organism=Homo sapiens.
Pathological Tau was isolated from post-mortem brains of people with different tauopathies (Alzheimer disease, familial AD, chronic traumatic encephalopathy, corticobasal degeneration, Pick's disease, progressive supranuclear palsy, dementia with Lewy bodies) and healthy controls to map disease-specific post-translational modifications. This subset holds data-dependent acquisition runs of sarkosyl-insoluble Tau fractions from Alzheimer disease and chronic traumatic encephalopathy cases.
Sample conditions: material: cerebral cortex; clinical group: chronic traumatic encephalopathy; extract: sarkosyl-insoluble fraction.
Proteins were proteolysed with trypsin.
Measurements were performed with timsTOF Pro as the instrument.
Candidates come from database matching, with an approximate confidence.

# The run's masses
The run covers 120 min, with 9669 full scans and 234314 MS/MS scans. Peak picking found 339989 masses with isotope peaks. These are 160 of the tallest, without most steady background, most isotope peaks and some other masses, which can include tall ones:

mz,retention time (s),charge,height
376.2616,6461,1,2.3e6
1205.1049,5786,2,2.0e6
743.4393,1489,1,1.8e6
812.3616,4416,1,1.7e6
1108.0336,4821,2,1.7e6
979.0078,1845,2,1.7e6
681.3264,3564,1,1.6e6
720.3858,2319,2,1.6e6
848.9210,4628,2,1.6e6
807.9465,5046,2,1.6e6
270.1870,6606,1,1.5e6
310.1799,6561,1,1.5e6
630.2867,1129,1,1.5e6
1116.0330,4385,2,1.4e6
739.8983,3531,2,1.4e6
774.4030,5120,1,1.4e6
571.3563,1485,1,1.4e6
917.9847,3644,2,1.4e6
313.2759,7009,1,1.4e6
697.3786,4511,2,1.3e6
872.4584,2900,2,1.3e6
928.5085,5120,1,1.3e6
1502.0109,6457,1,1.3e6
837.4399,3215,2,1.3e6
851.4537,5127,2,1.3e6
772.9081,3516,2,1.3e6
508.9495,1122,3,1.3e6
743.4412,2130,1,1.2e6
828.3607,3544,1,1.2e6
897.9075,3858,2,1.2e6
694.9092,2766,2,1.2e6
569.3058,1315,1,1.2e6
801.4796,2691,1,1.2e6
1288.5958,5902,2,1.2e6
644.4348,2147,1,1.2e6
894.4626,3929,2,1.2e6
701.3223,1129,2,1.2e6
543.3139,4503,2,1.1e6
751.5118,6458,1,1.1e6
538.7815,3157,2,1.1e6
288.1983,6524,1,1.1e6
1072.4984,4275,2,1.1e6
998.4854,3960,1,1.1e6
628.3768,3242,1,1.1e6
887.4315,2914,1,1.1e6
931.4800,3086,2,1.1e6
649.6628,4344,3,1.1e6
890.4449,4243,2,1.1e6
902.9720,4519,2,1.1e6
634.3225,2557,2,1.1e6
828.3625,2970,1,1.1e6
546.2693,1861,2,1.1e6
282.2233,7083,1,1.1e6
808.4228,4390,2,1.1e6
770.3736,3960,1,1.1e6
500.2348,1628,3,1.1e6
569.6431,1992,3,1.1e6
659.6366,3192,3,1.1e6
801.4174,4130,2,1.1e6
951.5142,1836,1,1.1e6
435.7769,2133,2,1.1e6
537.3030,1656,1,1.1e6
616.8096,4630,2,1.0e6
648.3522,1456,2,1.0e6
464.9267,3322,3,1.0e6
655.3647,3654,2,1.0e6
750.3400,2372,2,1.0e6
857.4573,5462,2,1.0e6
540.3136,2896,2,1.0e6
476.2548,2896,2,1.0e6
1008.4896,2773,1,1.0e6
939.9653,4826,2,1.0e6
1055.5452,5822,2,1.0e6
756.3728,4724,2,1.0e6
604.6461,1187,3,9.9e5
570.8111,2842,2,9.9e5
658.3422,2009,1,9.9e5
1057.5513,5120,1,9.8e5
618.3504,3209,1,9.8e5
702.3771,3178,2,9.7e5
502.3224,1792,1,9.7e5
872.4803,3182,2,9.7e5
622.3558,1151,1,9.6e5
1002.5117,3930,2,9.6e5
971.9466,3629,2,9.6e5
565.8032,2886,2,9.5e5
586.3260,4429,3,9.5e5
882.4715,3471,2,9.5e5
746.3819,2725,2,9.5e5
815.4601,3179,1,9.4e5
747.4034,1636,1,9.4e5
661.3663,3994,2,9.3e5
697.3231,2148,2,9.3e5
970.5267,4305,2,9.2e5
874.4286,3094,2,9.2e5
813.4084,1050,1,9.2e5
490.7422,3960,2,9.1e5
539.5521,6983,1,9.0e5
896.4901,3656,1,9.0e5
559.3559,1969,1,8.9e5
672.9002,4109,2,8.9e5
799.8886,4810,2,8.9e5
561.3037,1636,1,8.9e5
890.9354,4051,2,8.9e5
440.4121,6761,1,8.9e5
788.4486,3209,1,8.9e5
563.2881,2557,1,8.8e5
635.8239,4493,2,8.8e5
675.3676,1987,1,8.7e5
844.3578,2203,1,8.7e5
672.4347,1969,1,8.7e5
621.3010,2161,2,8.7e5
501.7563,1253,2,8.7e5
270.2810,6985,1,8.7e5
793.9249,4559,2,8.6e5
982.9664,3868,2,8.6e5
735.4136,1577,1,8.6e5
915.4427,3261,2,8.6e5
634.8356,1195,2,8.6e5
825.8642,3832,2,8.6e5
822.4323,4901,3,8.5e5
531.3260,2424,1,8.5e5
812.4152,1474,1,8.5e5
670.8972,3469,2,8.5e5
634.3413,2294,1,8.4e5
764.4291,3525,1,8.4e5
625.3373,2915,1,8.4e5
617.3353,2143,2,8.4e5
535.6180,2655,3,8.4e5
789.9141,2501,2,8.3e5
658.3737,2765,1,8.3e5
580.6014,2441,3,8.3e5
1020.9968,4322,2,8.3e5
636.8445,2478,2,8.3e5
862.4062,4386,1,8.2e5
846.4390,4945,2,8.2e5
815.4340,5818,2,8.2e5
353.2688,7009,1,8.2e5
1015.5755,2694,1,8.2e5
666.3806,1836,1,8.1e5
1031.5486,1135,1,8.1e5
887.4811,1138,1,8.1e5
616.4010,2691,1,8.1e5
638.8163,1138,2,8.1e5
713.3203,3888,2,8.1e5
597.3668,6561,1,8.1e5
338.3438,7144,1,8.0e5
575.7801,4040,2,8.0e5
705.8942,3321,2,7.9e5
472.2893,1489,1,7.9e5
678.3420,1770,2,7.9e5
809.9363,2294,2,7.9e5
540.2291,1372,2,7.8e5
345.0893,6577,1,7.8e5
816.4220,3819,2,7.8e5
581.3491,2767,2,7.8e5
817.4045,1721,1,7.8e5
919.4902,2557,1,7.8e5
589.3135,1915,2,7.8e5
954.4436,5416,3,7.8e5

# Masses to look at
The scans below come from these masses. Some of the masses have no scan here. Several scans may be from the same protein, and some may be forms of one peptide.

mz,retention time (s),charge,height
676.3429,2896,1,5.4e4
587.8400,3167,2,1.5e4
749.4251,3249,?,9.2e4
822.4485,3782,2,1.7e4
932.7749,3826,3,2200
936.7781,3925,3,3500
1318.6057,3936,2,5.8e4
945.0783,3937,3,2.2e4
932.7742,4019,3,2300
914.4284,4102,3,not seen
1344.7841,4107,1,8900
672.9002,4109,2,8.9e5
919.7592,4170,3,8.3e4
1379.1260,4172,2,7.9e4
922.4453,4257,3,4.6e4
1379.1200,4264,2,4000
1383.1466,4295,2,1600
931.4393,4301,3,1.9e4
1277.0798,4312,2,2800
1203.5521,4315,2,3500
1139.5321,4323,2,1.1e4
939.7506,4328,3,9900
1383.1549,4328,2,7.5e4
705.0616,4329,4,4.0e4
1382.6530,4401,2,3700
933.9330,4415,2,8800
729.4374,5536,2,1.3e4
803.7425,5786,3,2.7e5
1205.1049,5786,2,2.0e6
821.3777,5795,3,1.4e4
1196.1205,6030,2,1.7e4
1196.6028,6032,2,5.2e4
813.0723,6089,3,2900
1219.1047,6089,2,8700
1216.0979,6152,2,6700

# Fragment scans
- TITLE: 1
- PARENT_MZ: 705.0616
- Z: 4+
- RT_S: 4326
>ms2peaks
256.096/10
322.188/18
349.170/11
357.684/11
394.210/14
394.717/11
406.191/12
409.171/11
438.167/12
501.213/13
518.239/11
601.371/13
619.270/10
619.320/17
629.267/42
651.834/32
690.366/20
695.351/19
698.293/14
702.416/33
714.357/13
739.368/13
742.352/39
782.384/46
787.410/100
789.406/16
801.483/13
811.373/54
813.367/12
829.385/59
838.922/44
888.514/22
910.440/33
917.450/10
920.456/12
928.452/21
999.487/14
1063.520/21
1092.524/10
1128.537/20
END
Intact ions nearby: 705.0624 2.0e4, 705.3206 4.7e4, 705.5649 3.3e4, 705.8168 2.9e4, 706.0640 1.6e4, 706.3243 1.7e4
Peaks accounted for: 619.320 = y5; 690.366 = y6; 787.410 = y7; 394.210 = y7(2+); 1063.520 = y9; 501.213 = b4; 629.267 = b5; 742.352 = b6; 829.385 = b7; 928.452 = b8; 999.487 = b9; 698.293 = b12(2+); 811.373 = b7-H2O; 406.191 = b7-H2O(2+); 910.440 = b8-H2O; 714.357 = a6
First choice: AYHEQLSVAEITNAC(pam)FEPANQMVK with an iron(III) ion in place of three protons (+52.911 Da); the site is not settled
Reliability: 40%
Protein: Tubulin alpha-1A chain (TUBA1A, Q71U36) (or a close relative), if the peptide is right

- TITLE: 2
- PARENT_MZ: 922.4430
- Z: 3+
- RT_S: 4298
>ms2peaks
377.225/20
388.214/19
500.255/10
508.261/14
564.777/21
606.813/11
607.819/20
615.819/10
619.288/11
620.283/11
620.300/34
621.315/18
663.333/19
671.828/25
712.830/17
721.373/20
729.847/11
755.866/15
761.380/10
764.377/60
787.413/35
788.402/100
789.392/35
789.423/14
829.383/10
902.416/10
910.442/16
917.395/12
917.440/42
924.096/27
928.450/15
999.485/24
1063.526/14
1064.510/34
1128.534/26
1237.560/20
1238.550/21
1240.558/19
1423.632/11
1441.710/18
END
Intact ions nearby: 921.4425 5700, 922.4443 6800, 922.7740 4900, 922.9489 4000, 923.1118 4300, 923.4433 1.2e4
Peaks accounted for: 377.225 = y3; 620.300 = y5; 788.402 = y7; 917.440 = y8; 1064.510 = y9; 1238.550 = y10; 1423.632 = y12; 829.383 = b7; 928.450 = b8; 999.485 = b9; 500.255 = b9(2+); 1128.534 = b10; 564.777 = b10(2+); 621.315 = b11(2+); 671.828 = b12(2+); 764.377 = b14(2+); 910.442 = b8-H2O; 663.333 = b12-NH3(2+); 755.866 = b14-NH3(2+)
First choice: AYHEQLSVAEITNAC(pam)FEPAN(deam)QMVK
Reliability: 65%
Other possibilities: AYHEQLSVAEITNAC(pam)FEPANQ(deam)MVK (prob. 30%)
Protein: Tubulin alpha-1A chain (TUBA1A, Q71U36) (or a close relative)

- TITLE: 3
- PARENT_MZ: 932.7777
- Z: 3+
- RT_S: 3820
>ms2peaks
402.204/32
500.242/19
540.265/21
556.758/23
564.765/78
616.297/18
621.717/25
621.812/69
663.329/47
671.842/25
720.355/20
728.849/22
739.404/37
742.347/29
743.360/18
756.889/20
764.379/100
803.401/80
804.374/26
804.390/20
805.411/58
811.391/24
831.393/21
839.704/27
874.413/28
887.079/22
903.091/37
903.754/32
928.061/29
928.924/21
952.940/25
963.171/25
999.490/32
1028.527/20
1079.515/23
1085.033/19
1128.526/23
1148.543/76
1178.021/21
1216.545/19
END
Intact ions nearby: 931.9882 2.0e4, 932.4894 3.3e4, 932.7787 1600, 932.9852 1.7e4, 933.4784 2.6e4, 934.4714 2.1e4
Peaks accounted for: none made
First choice: no peptide assigned

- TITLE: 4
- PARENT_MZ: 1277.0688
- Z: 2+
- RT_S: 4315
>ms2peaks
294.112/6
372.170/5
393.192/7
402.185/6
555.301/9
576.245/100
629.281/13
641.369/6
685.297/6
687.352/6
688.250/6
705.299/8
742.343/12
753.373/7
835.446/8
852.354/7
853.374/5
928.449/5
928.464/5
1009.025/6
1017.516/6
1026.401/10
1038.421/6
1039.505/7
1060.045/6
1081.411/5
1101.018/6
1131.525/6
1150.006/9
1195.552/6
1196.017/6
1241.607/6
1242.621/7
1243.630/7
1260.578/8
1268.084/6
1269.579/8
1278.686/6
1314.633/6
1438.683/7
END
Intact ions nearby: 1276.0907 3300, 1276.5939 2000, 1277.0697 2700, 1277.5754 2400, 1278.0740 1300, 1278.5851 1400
Peaks accounted for: 294.112 = y2; 576.245 = y5; 852.354 = y7; 1026.401 = y8; 372.170 = b3; 742.343 = b6; 928.449 = b8; 1241.607 = b11; 688.250 = y6-NH3; 1438.683 = b13-H2O; 1268.084 = precursor-H2O(2+); 1242.621 = b11 13C; 1243.630 = b11 13C2
First choice: AYHEQLSVAEITNAC(pam)FEPANQM(ox)
Reliability: 90%
Protein: Tubulin alpha-1A chain (TUBA1A, Q71U36) (or a close relative)

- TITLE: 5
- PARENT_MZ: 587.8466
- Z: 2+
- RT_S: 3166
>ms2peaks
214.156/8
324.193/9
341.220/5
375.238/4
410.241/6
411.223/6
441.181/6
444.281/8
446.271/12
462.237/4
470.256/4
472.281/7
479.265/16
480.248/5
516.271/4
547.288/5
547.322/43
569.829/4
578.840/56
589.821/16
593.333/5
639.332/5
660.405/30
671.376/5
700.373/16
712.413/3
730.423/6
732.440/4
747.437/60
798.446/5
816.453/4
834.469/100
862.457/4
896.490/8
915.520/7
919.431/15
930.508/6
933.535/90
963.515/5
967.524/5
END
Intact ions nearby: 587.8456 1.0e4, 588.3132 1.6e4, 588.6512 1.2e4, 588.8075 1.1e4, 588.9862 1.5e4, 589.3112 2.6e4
Peaks accounted for: 375.238 = y3; 446.271 = y4; 547.322 = y5; 660.405 = y6; 747.437 = y7; 834.469 = y8; 933.535 = y9; 341.220 = b3; 816.453 = y8-H2O; 915.520 = y9-H2O; 324.193 = b3-NH3; 410.241 = b4-H2O; 411.223 = b4-NH3; 214.156 = a2; 578.840 = precursor-H2O(2+)
First choice: QIVSSITASLR
Reliability: 99%
Protein: Tubulin alpha-1A chain (TUBA1A, Q71U36) (or a close relative)

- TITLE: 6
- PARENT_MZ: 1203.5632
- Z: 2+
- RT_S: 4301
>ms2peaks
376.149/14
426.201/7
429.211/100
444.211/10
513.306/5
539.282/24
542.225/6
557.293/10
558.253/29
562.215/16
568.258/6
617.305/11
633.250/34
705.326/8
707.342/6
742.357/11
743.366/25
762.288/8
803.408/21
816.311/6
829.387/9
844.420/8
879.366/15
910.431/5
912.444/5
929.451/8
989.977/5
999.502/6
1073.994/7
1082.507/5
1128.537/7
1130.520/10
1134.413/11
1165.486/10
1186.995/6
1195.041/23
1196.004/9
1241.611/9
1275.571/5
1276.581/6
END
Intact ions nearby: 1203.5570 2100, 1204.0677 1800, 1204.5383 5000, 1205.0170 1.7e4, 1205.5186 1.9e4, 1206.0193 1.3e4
Peaks accounted for: 429.211 = y4; 558.253 = y5; 705.326 = y6; 879.366 = y7; 1165.486 = y10; 742.357 = b6; 829.387 = b7; 999.502 = b9; 1128.537 = b10; 1241.611 = b11; 1130.520 = b20(2+); 910.431 = b8-H2O; 1195.041 = precursor-NH3(2+)
First choice: AYHEQLSVAEITNAC(pam)FEPANQ
Reliability: 99%
Protein: Tubulin alpha-1A chain (TUBA1A, Q71U36) (or a close relative)

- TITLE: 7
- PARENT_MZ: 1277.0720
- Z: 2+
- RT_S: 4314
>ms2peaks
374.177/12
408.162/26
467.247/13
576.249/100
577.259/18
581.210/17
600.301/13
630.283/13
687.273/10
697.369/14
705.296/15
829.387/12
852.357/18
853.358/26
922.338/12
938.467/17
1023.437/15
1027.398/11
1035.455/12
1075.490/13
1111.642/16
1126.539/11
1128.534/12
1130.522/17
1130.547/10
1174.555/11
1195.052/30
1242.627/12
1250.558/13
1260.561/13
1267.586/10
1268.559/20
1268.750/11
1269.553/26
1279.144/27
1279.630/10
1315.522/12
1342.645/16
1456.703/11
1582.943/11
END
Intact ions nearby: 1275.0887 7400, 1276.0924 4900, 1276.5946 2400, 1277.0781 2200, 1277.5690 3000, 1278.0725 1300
Against scan 6, the neutral mass is about 147.02 Da heavier. Recurring here: scan 6's b7, b10 and b20(2+). Moved by the same mass: scan 6's y6 to 852.357 (y7 here).
Peaks accounted for: 408.162 = y3; 576.249 = y5; 705.296 = y6; 852.357 = y7; 829.387 = b7; 1128.534 = b10; 1342.645 = b12; 1456.703 = b13; 1130.522 = b20(2+); 687.273 = y6-H2O; 1268.559 = precursor-NH3(2+)
First choice: AYHEQLSVAEITNAC(pam)FEPANQM(ox)
Reliability: 90%
Protein: Tubulin alpha-1A chain (TUBA1A, Q71U36) (or a close relative)

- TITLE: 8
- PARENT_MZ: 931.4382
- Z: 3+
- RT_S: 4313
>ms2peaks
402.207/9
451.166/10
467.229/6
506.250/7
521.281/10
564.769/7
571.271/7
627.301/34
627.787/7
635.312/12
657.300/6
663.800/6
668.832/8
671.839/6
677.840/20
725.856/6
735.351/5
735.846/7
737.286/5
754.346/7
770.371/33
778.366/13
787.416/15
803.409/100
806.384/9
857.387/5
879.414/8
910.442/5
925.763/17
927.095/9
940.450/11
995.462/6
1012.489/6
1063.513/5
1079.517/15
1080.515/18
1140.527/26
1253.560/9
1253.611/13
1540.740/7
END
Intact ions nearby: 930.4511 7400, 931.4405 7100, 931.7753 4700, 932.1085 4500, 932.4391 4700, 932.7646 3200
Peaks accounted for: none made
First choice: none found

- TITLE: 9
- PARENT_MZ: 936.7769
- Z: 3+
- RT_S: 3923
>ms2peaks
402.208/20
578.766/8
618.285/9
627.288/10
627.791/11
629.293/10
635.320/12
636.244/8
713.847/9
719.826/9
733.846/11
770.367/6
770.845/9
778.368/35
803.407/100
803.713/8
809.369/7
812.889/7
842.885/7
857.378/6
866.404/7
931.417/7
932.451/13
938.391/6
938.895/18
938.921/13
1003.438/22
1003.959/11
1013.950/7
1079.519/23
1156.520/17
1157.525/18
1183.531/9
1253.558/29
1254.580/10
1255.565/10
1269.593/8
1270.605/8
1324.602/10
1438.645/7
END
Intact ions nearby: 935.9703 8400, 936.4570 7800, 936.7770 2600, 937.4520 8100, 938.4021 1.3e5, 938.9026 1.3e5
Peaks accounted for: none made
First choice: unknown

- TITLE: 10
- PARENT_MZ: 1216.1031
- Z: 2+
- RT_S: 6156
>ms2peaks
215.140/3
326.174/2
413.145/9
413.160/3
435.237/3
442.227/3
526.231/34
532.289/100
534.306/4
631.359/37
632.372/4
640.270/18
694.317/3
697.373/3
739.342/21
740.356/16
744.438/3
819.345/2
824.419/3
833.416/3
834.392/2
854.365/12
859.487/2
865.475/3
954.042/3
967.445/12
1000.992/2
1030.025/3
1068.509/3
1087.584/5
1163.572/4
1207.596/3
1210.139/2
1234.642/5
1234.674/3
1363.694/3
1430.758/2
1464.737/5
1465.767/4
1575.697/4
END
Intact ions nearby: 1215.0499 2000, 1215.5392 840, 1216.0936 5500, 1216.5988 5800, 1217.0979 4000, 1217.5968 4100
Peaks accounted for: 435.237 = y3; 532.289 = y4; 631.359 = y5; 744.438 = y6; 1087.584 = y9; 1234.642 = y10; 1363.694 = y11; 1464.737 = y12; 413.145 = b4; 526.231 = b5; 640.270 = b6; 739.342 = b7; 854.365 = b8; 967.445 = b9; 1068.509 = b10; 1207.596 = precursor-NH3(2+); 215.140 = internal LT; 442.227 = internal LNVD
First choice: FDGALNVDLTEFQTNLVPYPR and a sodium ion in place of a proton (+21.982 Da), position not fixed by the fragments
Reliability: 90%
Protein: Tubulin alpha-1A chain (TUBA1A, Q71U36) (or a close relative)

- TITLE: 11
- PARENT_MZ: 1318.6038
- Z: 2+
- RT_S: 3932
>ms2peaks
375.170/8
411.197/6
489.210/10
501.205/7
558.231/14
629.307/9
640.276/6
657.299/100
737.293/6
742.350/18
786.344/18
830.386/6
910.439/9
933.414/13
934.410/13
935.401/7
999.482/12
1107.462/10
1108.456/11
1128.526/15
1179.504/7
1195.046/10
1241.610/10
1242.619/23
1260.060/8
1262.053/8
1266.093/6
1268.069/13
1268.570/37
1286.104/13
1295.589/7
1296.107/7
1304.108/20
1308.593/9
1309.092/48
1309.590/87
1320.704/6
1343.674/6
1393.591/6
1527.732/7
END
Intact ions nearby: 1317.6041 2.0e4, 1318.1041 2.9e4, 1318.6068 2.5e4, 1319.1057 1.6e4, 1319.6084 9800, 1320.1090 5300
Against scan 6, this peptide measures about 230.08 Da heavier. Recurring here: scan 6's b6, b9, b10 and b11.
Peaks accounted for: 501.205 = b4; 742.350 = b6; 999.482 = b9; 1128.526 = b10; 1241.610 = b11; 1527.732 = b14; 1260.060 = b22(2+); 910.439 = b8-H2O; 1309.590 = precursor-H2O(2+); 411.197 = internal PANQ; 558.231 = internal YHEQ
First choice: AYHEQLSVAEITNAC(pam)FEPANQMV
Reliability: 90%
Protein: Tubulin alpha-1A chain (TUBA1A, Q71U36) (or a close relative)

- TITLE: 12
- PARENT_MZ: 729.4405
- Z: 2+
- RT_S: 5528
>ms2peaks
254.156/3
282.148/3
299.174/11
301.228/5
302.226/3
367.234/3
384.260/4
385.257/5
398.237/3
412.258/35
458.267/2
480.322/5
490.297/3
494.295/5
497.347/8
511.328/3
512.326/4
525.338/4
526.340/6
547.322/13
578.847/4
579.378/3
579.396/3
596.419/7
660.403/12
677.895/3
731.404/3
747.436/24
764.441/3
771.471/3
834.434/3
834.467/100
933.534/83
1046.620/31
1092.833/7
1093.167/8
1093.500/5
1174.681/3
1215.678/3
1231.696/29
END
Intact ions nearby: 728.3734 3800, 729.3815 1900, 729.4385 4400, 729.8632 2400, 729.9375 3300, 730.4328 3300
Relative to scan 5, this peptide measures about 283.19 Da heavier. Recurring here: scan 5's y5, y6, y7, y8 and y9.
Peaks accounted for: 547.322 = y5; 660.403 = y6; 747.436 = y7; 834.467 = y8; 933.534 = y9; 1046.620 = y10; 1174.681 = y11; 1231.696 = y12; 412.258 = b4; 525.338 = b5; 458.267 = y9-H2O(2+); 384.260 = a4; 497.347 = a5; 398.237 = internal GQIV
First choice: LIGQIVSSITASLR
Reliability: 99%
Protein: Tubulin alpha-1A chain (TUBA1A, Q71U36) (or a close relative)

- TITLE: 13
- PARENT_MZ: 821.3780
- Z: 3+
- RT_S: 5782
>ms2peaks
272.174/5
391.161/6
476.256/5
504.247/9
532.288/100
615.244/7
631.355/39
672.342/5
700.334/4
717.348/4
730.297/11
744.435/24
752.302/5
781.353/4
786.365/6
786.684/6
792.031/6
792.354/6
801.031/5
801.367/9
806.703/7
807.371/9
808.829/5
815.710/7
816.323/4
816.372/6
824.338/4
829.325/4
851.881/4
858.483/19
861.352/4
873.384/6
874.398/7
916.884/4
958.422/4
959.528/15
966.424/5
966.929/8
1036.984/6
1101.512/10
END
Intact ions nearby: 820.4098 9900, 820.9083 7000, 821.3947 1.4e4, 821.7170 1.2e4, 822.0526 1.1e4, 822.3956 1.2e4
Peaks accounted for: 272.174 = y2; 532.288 = y4; 631.355 = y5; 744.435 = y6; 858.483 = y7; 959.528 = y8; 873.384 = y14(2+); 391.161 = b4; 504.247 = b5; 717.348 = b7; 700.334 = b7-NH3; 815.710 = precursor-NH3(3+)
First choice: FDGALNVDLTEFQTNLVPYPR plus an iron(III) ion in place of three protons (+52.911 Da), site not determined
Reliability: 40%
Protein: Tubulin alpha-1A chain (TUBA1A, Q71U36) (or a close relative), if the peptide is right

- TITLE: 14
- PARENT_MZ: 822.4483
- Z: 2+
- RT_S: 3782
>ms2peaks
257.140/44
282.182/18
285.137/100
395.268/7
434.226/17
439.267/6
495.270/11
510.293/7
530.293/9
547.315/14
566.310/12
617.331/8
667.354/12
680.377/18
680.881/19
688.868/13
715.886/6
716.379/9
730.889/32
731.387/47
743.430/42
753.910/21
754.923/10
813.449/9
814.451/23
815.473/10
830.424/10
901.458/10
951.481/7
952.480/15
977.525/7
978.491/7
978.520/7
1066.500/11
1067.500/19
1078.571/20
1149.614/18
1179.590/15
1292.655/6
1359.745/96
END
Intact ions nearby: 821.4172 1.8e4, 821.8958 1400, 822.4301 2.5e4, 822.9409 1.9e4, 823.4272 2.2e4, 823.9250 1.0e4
Peaks accounted for: 434.226 = y4; 547.315 = y5; 743.430 = y7; 814.451 = y8; 977.525 = y9; 1078.571 = y10; 1149.614 = y11; 1359.745 = y13; 680.377 = y13(2+); 753.910 = y14(2+); 285.137 = b2; 495.270 = b4; 566.310 = b5; 667.354 = b6; 830.424 = b7; 901.458 = b8; 257.140 = a2; 813.449 = precursor-H2O(2+); 282.182 = internal PLA; 617.331 = internal PLATYA; 680.881 = y13(2+) 13C; 978.520 = y9 13C
First choice: HFPLATYAPVISAEK
Reliability: 99%
Protein: Tubulin alpha-1A chain (TUBA1A, Q71U36) (or a close relative)

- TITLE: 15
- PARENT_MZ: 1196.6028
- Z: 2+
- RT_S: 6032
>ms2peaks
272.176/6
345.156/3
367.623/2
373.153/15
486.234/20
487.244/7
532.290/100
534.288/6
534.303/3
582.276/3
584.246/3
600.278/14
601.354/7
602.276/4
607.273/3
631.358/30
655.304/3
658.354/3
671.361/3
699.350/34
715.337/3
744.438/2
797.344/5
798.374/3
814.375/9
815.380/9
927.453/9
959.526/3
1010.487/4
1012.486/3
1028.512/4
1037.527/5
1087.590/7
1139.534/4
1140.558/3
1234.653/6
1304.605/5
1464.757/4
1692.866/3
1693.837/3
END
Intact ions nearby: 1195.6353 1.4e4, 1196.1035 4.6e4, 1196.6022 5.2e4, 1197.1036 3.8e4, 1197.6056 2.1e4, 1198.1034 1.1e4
Peaks accounted for: 272.176 = y2; 532.290 = y4; 631.358 = y5; 744.438 = y6; 959.526 = y8; 1087.590 = y9; 1234.653 = y10; 1464.757 = y12; 1692.866 = y14; 1028.512 = y18-NH3(2+); 373.153 = b4-H2O; 486.234 = b5-H2O; 584.246 = b6-NH3; 797.344 = b8-H2O
First choice: FDGALN(-nh3)VDLTEFQTNLVPYPR
Reliability: 35%
Protein: Tubulin alpha-1A chain (TUBA1A, Q71U36) (or a close relative), if the peptide is right

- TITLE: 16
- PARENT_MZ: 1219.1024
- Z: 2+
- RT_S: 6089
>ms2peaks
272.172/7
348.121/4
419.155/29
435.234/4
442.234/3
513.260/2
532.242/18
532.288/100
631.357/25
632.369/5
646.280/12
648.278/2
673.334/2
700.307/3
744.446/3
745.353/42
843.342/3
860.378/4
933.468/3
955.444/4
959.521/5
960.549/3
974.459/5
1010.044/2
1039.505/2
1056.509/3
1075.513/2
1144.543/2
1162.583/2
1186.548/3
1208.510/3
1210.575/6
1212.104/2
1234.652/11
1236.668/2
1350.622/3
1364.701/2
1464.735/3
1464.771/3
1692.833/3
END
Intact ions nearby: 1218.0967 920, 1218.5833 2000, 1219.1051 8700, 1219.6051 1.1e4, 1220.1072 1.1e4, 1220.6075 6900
Compared with scan 10, this peptide measures about 6.00 Da heavier. Shared peaks include scan 10's y3, y4, y5, y6, y10 and y12. Moved by the same mass: that scan's b5 to 532.242, b6 to 646.280, b7 to 745.353, b8 to 860.378.
Peaks accounted for: 272.172 = y2; 435.234 = y3; 532.288 = y4; 631.357 = y5; 744.446 = y6; 959.521 = y8; 1234.652 = y10; 1464.735 = y12; 1692.833 = y14; 1010.044 = y17(2+); 348.121 = b3; 419.155 = b4; 532.242 = b5; 646.280 = b6; 745.353 = b7; 860.378 = b8; 1350.622 = b12; 843.342 = b8-NH3; 955.444 = b9-H2O; 1056.509 = b10-H2O; 1186.548 = b11-NH3; 1210.575 = precursor-NH3(2+)
First choice: (fo)-FDGALNVDLTEFQTNLVPYPR
Reliability: 90%
Protein: Tubulin alpha-1A chain (TUBA1A, Q71U36) (or a close relative)

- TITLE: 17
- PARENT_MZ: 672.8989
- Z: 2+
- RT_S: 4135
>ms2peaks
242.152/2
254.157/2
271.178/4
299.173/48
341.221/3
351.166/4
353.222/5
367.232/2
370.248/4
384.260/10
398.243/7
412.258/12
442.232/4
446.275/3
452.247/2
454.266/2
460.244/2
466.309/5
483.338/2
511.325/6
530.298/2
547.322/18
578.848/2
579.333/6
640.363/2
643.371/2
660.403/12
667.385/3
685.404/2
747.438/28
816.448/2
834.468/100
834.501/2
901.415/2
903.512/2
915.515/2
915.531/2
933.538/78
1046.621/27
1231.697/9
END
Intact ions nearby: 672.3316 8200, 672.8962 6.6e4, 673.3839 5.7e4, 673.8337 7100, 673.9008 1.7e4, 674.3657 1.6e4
Relative to scan 12, the neutral mass is about 113.08 Da lighter. The peaks in common include scan 12's y5, y6, y7, y8, y9, y10 and y12. Moved by the same mass: scan 12's b4 to 299.173 (b3 here), b5 to 412.258 (b4 here).
Peaks accounted for: 446.275 = y4; 547.322 = y5; 660.403 = y6; 747.438 = y7; 834.468 = y8; 933.538 = y9; 1046.621 = y10; 1231.697 = y12; 299.173 = b3; 412.258 = b4; 511.325 = b5; 530.298 = y5-NH3; 643.371 = y6-NH3; 816.448 = y8-H2O; 915.531 = y9-H2O; 578.848 = y11-H2O(2+); 579.333 = y11-NH3(2+); 667.385 = b7-H2O; 271.178 = a3; 384.260 = a4; 242.152 = internal QI; 341.221 = internal QIV; 398.243 = internal GQIV
First choice: IGQIVSSITASLR
Reliability: 99%
Protein: Tubulin alpha-1A chain (TUBA1A, Q71U36) (or a close relative)

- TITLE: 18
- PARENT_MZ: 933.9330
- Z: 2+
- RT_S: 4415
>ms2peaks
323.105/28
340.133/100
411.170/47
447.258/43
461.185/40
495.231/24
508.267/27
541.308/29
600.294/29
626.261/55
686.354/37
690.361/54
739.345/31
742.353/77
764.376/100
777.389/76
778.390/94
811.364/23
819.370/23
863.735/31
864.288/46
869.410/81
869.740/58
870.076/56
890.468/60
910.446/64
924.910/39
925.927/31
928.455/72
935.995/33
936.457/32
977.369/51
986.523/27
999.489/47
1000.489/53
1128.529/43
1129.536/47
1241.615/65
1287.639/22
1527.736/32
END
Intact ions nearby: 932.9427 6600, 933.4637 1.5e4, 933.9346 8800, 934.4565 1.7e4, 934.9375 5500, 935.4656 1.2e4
Relative to scan 6, this peptide measures about 539.26 Da lighter. Shared peaks include scan 6's b6, b9, b10 and b11.
Peaks accounted for: 340.133 = y2; 411.170 = y3; 626.261 = y5; 739.345 = y6; 742.353 = b6; 928.455 = b8; 999.489 = b9; 1128.529 = b10; 1241.615 = b11; 1527.736 = b14; 764.376 = b14(2+); 910.446 = b8-H2O; 461.185 = internal TNAC(pam); 1000.489 = b9 13C; 1129.536 = b10 13C
First choice: AYHEQLSVAEITNAC(pam)F
Reliability: 90%
Protein: Tubulin alpha-1A chain (TUBA1A, Q71U36) (or a close relative)

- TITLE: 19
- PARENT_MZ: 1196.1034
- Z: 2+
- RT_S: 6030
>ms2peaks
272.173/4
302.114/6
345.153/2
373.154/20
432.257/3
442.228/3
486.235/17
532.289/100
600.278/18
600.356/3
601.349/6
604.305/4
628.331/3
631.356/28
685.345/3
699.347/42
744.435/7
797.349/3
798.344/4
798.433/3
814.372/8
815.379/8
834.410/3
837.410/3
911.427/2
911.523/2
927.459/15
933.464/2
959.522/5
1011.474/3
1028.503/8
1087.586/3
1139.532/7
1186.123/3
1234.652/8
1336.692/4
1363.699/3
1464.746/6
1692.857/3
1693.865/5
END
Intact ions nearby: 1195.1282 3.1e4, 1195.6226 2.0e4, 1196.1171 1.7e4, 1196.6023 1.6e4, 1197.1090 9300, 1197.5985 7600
Against scan 10, this peptide measures about 40.00 Da lighter. The peaks in common include scan 10's y4, y5, y6, y9, y10, y11 and y12. Moved by the same mass: scan 10's b4 to 373.154, b5 to 486.235, b6 to 600.278, b7 to 699.347, b8 to 814.372.
Peaks accounted for: 272.173 = y2; 532.289 = y4; 631.356 = y5; 744.435 = y6; 959.522 = y8; 1087.586 = y9; 1234.652 = y10; 1363.699 = y11; 1464.746 = y12; 1692.857 = y14; 302.114 = b3; 373.154 = b4; 486.235 = b5; 600.278 = b6; 699.347 = b7; 814.372 = b8; 927.459 = b9; 1028.503 = b10; 797.349 = b8-NH3; 1011.474 = b10-NH3; 1139.532 = b11-H2O; 345.153 = a4; 442.228 = internal LNVD; 815.379 = b8 13C; 1693.865 = y14 13C
First choice: FD(-h2o)GALNVDLTEFQTNLVPYPR
Reliability: 85%
Protein: Tubulin alpha-1A chain (TUBA1A, Q71U36) (or a close relative)

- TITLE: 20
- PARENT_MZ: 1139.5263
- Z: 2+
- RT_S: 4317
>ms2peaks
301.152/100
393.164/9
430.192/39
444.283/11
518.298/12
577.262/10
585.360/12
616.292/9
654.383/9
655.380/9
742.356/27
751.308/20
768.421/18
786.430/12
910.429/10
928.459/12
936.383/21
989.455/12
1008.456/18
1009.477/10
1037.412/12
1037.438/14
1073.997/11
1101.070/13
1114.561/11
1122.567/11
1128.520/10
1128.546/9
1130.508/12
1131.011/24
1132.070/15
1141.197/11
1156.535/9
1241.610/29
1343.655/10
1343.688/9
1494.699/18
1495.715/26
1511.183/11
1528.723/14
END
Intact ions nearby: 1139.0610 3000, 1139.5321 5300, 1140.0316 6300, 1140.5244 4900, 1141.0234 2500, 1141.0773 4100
Relative to scan 6, this peptide measures about 128.07 Da lighter. The peaks in common include that scan's b6, b10 and b11. Shifted by that mass: scan 6's y6 to 577.262 (y5 here), y7 to 751.308 (y6 here).
Peaks accounted for: 301.152 = y3; 430.192 = y4; 577.262 = y5; 751.308 = y6; 936.383 = y8; 1037.438 = y9; 742.356 = b6; 928.459 = b8; 1128.520 = b10; 1241.610 = b11; 989.455 = b17(2+); 910.429 = b8-H2O; 1130.508 = precursor-H2O(2+); 1131.011 = precursor-NH3(2+)
First choice: AYHEQLSVAEITNAC(pam)FEPAN
Reliability: 90%
Protein: Tubulin alpha-1A chain (TUBA1A, Q71U36) (or a close relative)

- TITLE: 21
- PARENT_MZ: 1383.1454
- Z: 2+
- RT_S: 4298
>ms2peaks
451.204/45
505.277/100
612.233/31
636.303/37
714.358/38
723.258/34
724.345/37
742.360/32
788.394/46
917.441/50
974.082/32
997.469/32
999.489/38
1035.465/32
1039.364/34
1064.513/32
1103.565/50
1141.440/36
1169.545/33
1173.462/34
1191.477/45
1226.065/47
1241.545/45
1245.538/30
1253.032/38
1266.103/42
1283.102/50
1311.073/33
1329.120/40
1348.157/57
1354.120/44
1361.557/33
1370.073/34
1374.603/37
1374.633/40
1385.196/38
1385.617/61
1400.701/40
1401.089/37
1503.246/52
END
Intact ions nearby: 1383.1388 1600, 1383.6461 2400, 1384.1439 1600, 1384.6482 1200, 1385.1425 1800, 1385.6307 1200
Peaks accounted for: none made
First choice: no confident match

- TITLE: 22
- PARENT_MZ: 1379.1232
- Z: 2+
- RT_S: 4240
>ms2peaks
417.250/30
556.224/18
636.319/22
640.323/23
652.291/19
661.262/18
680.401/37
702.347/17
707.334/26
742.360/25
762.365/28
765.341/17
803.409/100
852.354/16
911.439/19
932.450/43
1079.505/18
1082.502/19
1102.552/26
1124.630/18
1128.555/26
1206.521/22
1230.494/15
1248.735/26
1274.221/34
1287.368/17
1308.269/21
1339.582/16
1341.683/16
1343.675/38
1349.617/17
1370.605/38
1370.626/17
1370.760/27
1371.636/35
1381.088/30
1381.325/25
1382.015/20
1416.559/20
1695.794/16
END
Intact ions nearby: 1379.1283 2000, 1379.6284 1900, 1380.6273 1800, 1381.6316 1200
Peaks accounted for: 803.409 = y7; 932.450 = y8; 1079.505 = y9; 1230.494 = y10; 742.360 = b6; 911.439 = b8-NH3; 1370.605 = precursor-NH3(2+)
First choice: AYHEQLSVAEITNAC(triox)FEPANQM(ox)VK
Reliability: 30%
Protein: Tubulin alpha-1A chain (TUBA1A, Q71U36) (or a close relative), if the peptide is right

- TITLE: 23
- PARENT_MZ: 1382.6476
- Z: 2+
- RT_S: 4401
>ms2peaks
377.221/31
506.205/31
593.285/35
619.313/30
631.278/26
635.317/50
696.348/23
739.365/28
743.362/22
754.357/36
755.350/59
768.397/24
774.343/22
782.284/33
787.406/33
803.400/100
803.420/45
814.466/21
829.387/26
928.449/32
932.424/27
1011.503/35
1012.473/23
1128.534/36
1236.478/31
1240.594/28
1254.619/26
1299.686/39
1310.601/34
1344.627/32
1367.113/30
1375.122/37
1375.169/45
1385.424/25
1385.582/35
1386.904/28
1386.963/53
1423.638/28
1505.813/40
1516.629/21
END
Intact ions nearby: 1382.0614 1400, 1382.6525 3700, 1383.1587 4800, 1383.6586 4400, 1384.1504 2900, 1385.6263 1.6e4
Against scan 20, this peptide measures about 486.24 Da heavier. The peaks in common include scan 20's b8 and b10. Shifted by that mass: scan 20's y3 to 787.406 (y7 here).
Peaks accounted for: 377.221 = y3; 619.313 = y5; 787.406 = y7; 829.387 = b7; 928.449 = b8; 1128.534 = b10
First choice: AYHEQLSVAEITNAC(pam)FEPANQMVK
Reliability: 90%
Protein: Tubulin alpha-1A chain (TUBA1A, Q71U36) (or a close relative)

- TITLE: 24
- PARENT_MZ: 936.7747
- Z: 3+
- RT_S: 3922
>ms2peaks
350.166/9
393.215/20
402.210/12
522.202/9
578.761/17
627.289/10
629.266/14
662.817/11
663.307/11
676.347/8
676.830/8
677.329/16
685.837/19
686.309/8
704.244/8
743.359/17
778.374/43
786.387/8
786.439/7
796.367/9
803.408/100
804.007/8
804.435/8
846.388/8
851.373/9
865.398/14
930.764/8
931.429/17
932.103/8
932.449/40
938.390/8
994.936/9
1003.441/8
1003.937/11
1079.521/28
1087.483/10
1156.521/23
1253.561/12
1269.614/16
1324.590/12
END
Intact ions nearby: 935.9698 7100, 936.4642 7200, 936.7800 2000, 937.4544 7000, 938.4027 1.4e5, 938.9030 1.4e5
Peaks accounted for: 393.215 = y3; 803.408 = y7; 402.210 = y7(2+); 932.449 = y8; 1079.521 = y9; 1253.561 = y10; 627.289 = y10(2+); 1324.590 = y11; 662.817 = y11(2+); 629.266 = b5; 1156.521 = b10; 578.761 = b10(2+); 1269.614 = b11; 685.837 = b12(2+); 778.374 = b14(2+); 865.398 = b15(2+); 1003.441 = b17(2+); 1087.483 = b19(2+); 786.387 = y7-NH3; 676.830 = b12-H2O(2+); 677.329 = b12-NH3(2+); 994.936 = b17-NH3(2+); 930.764 = precursor-H2O(3+); 522.202 = internal AC(pam)FE; 1003.937 = b17(2+) 13C
First choice: AYHEQLS(fo)VAEITNAC(pam)FEPANQM(ox)VK
Reliability: 35%
Protein: Tubulin alpha-1A chain (TUBA1A, Q71U36) (or a close relative), if the peptide is right

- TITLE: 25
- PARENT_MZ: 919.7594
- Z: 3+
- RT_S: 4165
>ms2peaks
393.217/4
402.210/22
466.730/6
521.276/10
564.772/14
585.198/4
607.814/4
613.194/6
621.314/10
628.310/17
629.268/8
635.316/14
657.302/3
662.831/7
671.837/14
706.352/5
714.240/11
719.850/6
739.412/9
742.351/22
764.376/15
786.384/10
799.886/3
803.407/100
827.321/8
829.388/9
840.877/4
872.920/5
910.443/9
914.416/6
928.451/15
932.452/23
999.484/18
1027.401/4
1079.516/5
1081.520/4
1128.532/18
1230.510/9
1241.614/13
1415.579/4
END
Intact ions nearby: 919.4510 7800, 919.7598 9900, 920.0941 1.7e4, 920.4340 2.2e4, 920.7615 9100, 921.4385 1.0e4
Relative to scan 23, this peptide measures about 7.02 Da lighter. Recurring here: that scan's b7, b8 and b10.
Peaks accounted for: 393.217 = y3; 521.276 = y4; 635.316 = y5; 706.352 = y6; 803.407 = y7; 402.210 = y7(2+); 932.452 = y8; 466.730 = y8(2+); 1079.516 = y9; 1230.510 = y10; 1415.579 = y12; 629.268 = b5; 742.351 = b6; 829.388 = b7; 928.451 = b8; 999.484 = b9; 1128.532 = b10; 564.772 = b10(2+); 1241.614 = b11; 621.314 = b11(2+); 671.837 = b12(2+); 764.376 = b14(2+); 739.412 = y7-CH4SO; 786.384 = y7-NH3; 910.443 = b8-H2O; 662.831 = b12-H2O(2+); 719.850 = b13-H2O(2+); 657.302 = internal PANQM(ox)V
First choice: AYHEQLSVAEITNAC(triox)FEPANQM(ox)VK
Reliability: 90%
Protein: Tubulin alpha-1A chain (TUBA1A, Q71U36) (or a close relative)

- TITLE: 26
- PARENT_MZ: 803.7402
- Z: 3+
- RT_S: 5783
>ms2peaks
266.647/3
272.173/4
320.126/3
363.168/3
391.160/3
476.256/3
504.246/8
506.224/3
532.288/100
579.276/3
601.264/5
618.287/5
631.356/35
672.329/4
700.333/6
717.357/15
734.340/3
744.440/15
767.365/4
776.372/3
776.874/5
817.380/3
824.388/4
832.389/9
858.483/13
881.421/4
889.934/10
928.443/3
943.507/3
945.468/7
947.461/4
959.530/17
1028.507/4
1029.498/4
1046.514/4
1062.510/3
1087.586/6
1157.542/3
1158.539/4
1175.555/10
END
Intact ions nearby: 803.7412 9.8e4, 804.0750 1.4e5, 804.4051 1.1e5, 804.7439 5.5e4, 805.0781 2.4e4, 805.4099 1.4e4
Against scan 19, this peptide measures about 18.01 Da heavier. The peaks in common include scan 19's y2, y4, y5, y6, y8 and y9. Shifted by that mass: scan 19's b3 to 320.126, b4 to 391.160, b5 to 504.246, b6 to 618.287, b7 to 717.357.
Peaks accounted for: 272.173 = y2; 532.288 = y4; 266.647 = y4(2+); 631.356 = y5; 744.440 = y6; 858.483 = y7; 959.530 = y8; 1087.586 = y9; 320.126 = b3; 391.160 = b4; 504.246 = b5; 618.287 = b6; 717.357 = b7; 832.389 = b8; 945.468 = b9; 1046.514 = b10; 1175.555 = b11; 601.264 = b6-NH3; 700.333 = b7-NH3; 928.443 = b9-NH3; 1028.507 = b10-H2O; 1029.498 = b10-NH3; 1157.542 = b11-H2O; 1158.539 = b11-NH3; 363.168 = a4; 506.224 = internal TEFQ
First choice: FDGALNVDLTEFQTNLVPYPR
Reliability: 99%
Protein: Tubulin alpha-1A chain (TUBA1A, Q71U36) (or a close relative)

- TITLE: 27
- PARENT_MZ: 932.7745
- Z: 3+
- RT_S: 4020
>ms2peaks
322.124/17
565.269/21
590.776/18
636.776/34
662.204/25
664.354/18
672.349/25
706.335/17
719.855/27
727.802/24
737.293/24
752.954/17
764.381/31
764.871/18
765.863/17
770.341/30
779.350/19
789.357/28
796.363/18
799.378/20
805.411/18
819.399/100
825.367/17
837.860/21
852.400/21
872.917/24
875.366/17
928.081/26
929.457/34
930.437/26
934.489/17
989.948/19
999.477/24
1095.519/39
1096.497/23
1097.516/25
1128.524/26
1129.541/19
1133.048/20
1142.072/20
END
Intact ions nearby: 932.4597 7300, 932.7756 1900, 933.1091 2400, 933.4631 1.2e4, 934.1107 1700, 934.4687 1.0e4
Peaks accounted for: 819.399 = y7; 1095.519 = y9; 999.477 = b9; 1128.524 = b10; 764.381 = b14(2+); 930.437 = y8-H2O; 719.855 = b13-H2O(2+)
First choice: AYHEQLSVAEITNAC(pam)FEPANQM(diox)VK
Reliability: 25%
Protein: Tubulin alpha-1A chain (TUBA1A, Q71U36) (or a close relative), if the peptide is right

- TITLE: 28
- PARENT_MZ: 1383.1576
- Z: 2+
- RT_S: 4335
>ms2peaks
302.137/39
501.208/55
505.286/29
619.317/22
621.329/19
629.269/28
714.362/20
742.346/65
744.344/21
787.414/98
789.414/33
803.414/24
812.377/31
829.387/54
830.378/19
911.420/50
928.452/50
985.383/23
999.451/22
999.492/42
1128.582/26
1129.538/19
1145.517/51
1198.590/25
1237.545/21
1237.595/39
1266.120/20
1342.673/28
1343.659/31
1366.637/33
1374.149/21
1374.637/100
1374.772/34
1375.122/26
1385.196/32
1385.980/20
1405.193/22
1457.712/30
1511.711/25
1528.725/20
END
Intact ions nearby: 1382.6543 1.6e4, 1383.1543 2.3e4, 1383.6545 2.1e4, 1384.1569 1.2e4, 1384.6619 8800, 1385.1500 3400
Against scan 23, this peptide measures about 1.02 Da heavier. Shared peaks include scan 23's b7, b8, y5 and y7.
Peaks accounted for: 505.286 = y4; 619.317 = y5; 787.414 = y7; 1237.595 = y10; 1266.120 = y22(2+); 501.208 = b4; 629.269 = b5; 742.346 = b6; 829.387 = b7; 928.452 = b8; 999.492 = b9; 1342.673 = b12; 1457.712 = b13; 1528.725 = b14; 911.420 = b8-NH3; 1511.711 = b14-NH3; 714.362 = a6; 1374.149 = precursor-H2O(2+); 1374.637 = precursor-NH3(2+)
First choice: AYHEQLSVAEITN(deam)AC(pam)FEPANQMVK
Reliability: 55%
Protein: Tubulin alpha-1A chain (TUBA1A, Q71U36) (or a close relative), if the peptide is right

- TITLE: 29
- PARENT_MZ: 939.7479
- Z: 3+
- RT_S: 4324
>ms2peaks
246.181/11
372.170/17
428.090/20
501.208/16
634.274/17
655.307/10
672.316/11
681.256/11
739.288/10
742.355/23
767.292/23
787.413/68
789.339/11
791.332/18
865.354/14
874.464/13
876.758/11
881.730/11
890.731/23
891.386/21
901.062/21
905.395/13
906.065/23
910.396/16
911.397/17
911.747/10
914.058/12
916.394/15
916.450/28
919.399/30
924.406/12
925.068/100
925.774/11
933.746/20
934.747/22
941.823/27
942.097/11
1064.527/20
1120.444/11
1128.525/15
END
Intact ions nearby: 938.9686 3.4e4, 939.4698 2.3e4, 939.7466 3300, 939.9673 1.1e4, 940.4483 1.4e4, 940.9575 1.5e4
Peaks accounted for: none made
First choice: no peptide assigned

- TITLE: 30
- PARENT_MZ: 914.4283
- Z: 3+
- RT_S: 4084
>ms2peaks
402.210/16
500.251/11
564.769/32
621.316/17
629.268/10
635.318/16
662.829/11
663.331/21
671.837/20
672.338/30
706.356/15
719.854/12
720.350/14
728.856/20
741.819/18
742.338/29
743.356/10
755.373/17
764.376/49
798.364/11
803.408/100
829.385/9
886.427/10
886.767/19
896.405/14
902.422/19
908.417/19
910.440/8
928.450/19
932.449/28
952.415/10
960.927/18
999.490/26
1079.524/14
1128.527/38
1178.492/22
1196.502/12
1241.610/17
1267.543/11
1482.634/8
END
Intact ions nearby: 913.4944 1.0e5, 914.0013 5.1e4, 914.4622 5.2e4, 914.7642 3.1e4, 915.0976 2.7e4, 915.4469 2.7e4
Peaks accounted for: 629.268 = b5; 829.385 = b7; 928.450 = b8; 999.490 = b9; 500.251 = b9(2+); 1128.527 = b10; 564.769 = b10(2+); 1241.610 = b11; 621.316 = b11(2+); 671.837 = b12(2+); 728.856 = b13(2+); 764.376 = b14(2+); 1196.502 = y10-H2O; 1267.543 = y11-H2O; 1482.634 = y13-H2O; 741.819 = y13-H2O(2+); 798.364 = y14-H2O(2+); 910.440 = b8-H2O; 662.829 = b12-H2O(2+); 663.331 = b12-NH3(2+); 719.854 = b13-H2O(2+); 720.350 = b13-NH3(2+); 755.373 = b14-H2O(2+); 908.417 = precursor-H2O(3+); 672.338 = b12(2+) 13C
First choice: AYHEQLSVAEITNAC(triox)FEPANQMVK
Reliability: 30%
Protein: Tubulin alpha-1A chain (TUBA1A, Q71U36) (or a close relative), if the peptide is right

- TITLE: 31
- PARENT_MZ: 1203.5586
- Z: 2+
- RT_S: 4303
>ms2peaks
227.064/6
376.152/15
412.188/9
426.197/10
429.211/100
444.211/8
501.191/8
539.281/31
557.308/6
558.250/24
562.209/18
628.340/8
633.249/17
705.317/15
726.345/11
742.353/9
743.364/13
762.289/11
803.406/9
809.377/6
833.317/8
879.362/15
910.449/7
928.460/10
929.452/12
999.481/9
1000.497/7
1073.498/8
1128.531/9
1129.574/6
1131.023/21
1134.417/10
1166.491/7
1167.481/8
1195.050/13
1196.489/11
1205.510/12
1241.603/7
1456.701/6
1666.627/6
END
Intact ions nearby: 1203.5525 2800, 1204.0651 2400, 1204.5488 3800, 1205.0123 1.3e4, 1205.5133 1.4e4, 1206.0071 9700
Same precursor as scan 6 and at about the same time. Recurring here: scan 6's b6, b9, b10, b11, y4, y5, y6 and y7.
Peaks accounted for: 429.211 = y4; 558.250 = y5; 705.317 = y6; 879.362 = y7; 742.353 = b6; 928.460 = b8; 999.481 = b9; 1128.531 = b10; 1241.603 = b11; 1456.701 = b13; 1073.498 = b19(2+); 412.188 = y4-NH3; 910.449 = b8-H2O; 1195.050 = precursor-NH3(2+)
First choice: AYHEQLSVAEITNAC(pam)FEPANQ
Reliability: 99%
Protein: Tubulin alpha-1A chain (TUBA1A, Q71U36) (or a close relative)

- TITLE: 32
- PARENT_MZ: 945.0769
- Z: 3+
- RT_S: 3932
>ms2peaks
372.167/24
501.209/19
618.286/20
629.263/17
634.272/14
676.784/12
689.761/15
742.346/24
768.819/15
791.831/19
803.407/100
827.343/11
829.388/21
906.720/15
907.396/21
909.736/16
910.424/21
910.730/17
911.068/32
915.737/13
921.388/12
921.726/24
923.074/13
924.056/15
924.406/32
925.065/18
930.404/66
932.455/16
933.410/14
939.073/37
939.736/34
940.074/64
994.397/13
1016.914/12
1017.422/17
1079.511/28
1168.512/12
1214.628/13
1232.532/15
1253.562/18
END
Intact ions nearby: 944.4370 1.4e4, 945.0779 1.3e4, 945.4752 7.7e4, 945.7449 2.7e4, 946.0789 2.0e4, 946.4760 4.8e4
Peaks accounted for: 803.407 = y7; 932.455 = y8; 1079.511 = y9; 1253.562 = y10; 372.167 = b3; 501.209 = b4; 629.263 = b5; 742.346 = b6; 829.388 = b7; 618.286 = y5-NH3; 994.397 = y17-NH3(2+); 910.424 = b8-H2O; 939.073 = precursor-H2O(3+)
First choice: AYHEQLSVAEITNAC(pam)FEPANQM(ox)VK with an iron(III) ion in place of three protons (+52.911 Da); the site is not settled
Reliability: 35%
Protein: Tubulin alpha-1A chain (TUBA1A, Q71U36) (or a close relative), if the peptide is right

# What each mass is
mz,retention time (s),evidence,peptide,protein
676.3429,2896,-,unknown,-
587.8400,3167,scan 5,QIVSSITASLR,TUBA1A (or a close relative)
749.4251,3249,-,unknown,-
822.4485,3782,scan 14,HFPLATYAPVISAEK,TUBA1A (or a close relative)
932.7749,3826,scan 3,unknown,-
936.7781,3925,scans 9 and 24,AYHEQLS(fo)VAEITNAC(pam)FEPANQM(ox)VK (only a guess),"TUBA1A (or a close relative), if the peptide is right"
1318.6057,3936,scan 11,AYHEQLSVAEITNAC(pam)FEPANQMV,TUBA1A (or a close relative)
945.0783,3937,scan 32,AYHEQLSVAEITNAC(pam)FEPANQM(ox)VK + an iron(III) ion in place of three protons (+52.911 Da) (site open) (only a guess),"TUBA1A (or a close relative), if the peptide is right"
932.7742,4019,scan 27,AYHEQLSVAEITNAC(pam)FEPANQM(diox)VK (only a guess),"TUBA1A (or a close relative), if the peptide is right"
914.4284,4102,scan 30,AYHEQLSVAEITNAC(triox)FEPANQMVK (only a guess),"TUBA1A (or a close relative), if the peptide is right"
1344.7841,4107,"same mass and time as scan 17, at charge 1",IGQIVSSITASLR,TUBA1A (or a close relative)
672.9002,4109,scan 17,IGQIVSSITASLR,TUBA1A (or a close relative)
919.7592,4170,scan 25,AYHEQLSVAEITNAC(triox)FEPANQM(ox)VK,TUBA1A (or a close relative)
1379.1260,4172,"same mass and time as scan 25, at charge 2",AYHEQLSVAEITNAC(triox)FEPANQM(ox)VK,TUBA1A (or a close relative)
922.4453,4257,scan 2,AYHEQLSVAEITNAC(pam)FEPAN(deam)QMVK (site uncertain),TUBA1A (or a close relative)
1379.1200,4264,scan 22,AYHEQLSVAEITNAC(triox)FEPANQM(ox)VK (only a guess),"TUBA1A (or a close relative), if the peptide is right"
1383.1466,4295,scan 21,unknown,-
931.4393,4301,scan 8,unknown,-
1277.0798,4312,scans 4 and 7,AYHEQLSVAEITNAC(pam)FEPANQM(ox),TUBA1A (or a close relative)
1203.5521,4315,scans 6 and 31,AYHEQLSVAEITNAC(pam)FEPANQ,TUBA1A (or a close relative)
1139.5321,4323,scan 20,AYHEQLSVAEITNAC(pam)FEPAN,TUBA1A (or a close relative)
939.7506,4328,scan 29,unknown,-
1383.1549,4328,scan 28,AYHEQLSVAEITN(deam)AC(pam)FEPANQMVK (uncertain),"TUBA1A (or a close relative), if the peptide is right"
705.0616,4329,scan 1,AYHEQLSVAEITNAC(pam)FEPANQMVK with an iron(III) ion in place of three protons (+52.911 Da) (unlocalised) (only a guess),"TUBA1A (or a close relative), if the peptide is right"
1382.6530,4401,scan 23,AYHEQLSVAEITNAC(pam)FEPANQMVK,TUBA1A (or a close relative)
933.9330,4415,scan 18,AYHEQLSVAEITNAC(pam)F,TUBA1A (or a close relative)
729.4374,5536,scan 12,LIGQIVSSITASLR,TUBA1A (or a close relative)
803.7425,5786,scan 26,FDGALNVDLTEFQTNLVPYPR,TUBA1A (or a close relative)
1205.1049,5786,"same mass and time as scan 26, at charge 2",FDGALNVDLTEFQTNLVPYPR,TUBA1A (or a close relative)
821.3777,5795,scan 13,FDGALNVDLTEFQTNLVPYPR with an iron(III) ion in place of three protons (+52.911 Da); the site is not settled (only a guess),"TUBA1A (or a close relative), if the peptide is right"
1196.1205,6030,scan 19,FD(-h2o)GALNVDLTEFQTNLVPYPR,TUBA1A (or a close relative)
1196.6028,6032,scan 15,FDGALN(-nh3)VDLTEFQTNLVPYPR (only a guess),"TUBA1A (or a close relative), if the peptide is right"
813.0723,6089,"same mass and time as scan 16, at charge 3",(fo)-FDGALNVDLTEFQTNLVPYPR,TUBA1A (or a close relative)
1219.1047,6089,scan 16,(fo)-FDGALNVDLTEFQTNLVPYPR,TUBA1A (or a close relative)
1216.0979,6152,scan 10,FDGALNVDLTEFQTNLVPYPR with a sodium ion in place of a proton (+21.982 Da) (unlocalised),TUBA1A (or a close relative)

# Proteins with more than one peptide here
- Scans 2, 4, 5, 6, 7, 10, 11, 12, 14, 16, 17, 18, 19, 20, 23, 25, 26 and 31: 11 peptides of Tubulin alpha-1A chain (TUBA1A, Q71U36). These scans cover residues 230-264 and 266-304 of its 451 residues. Each could also come from a close relative. Scans 1, 13, 15, 22, 24, 27, 28, 30 and 32 may belong here too.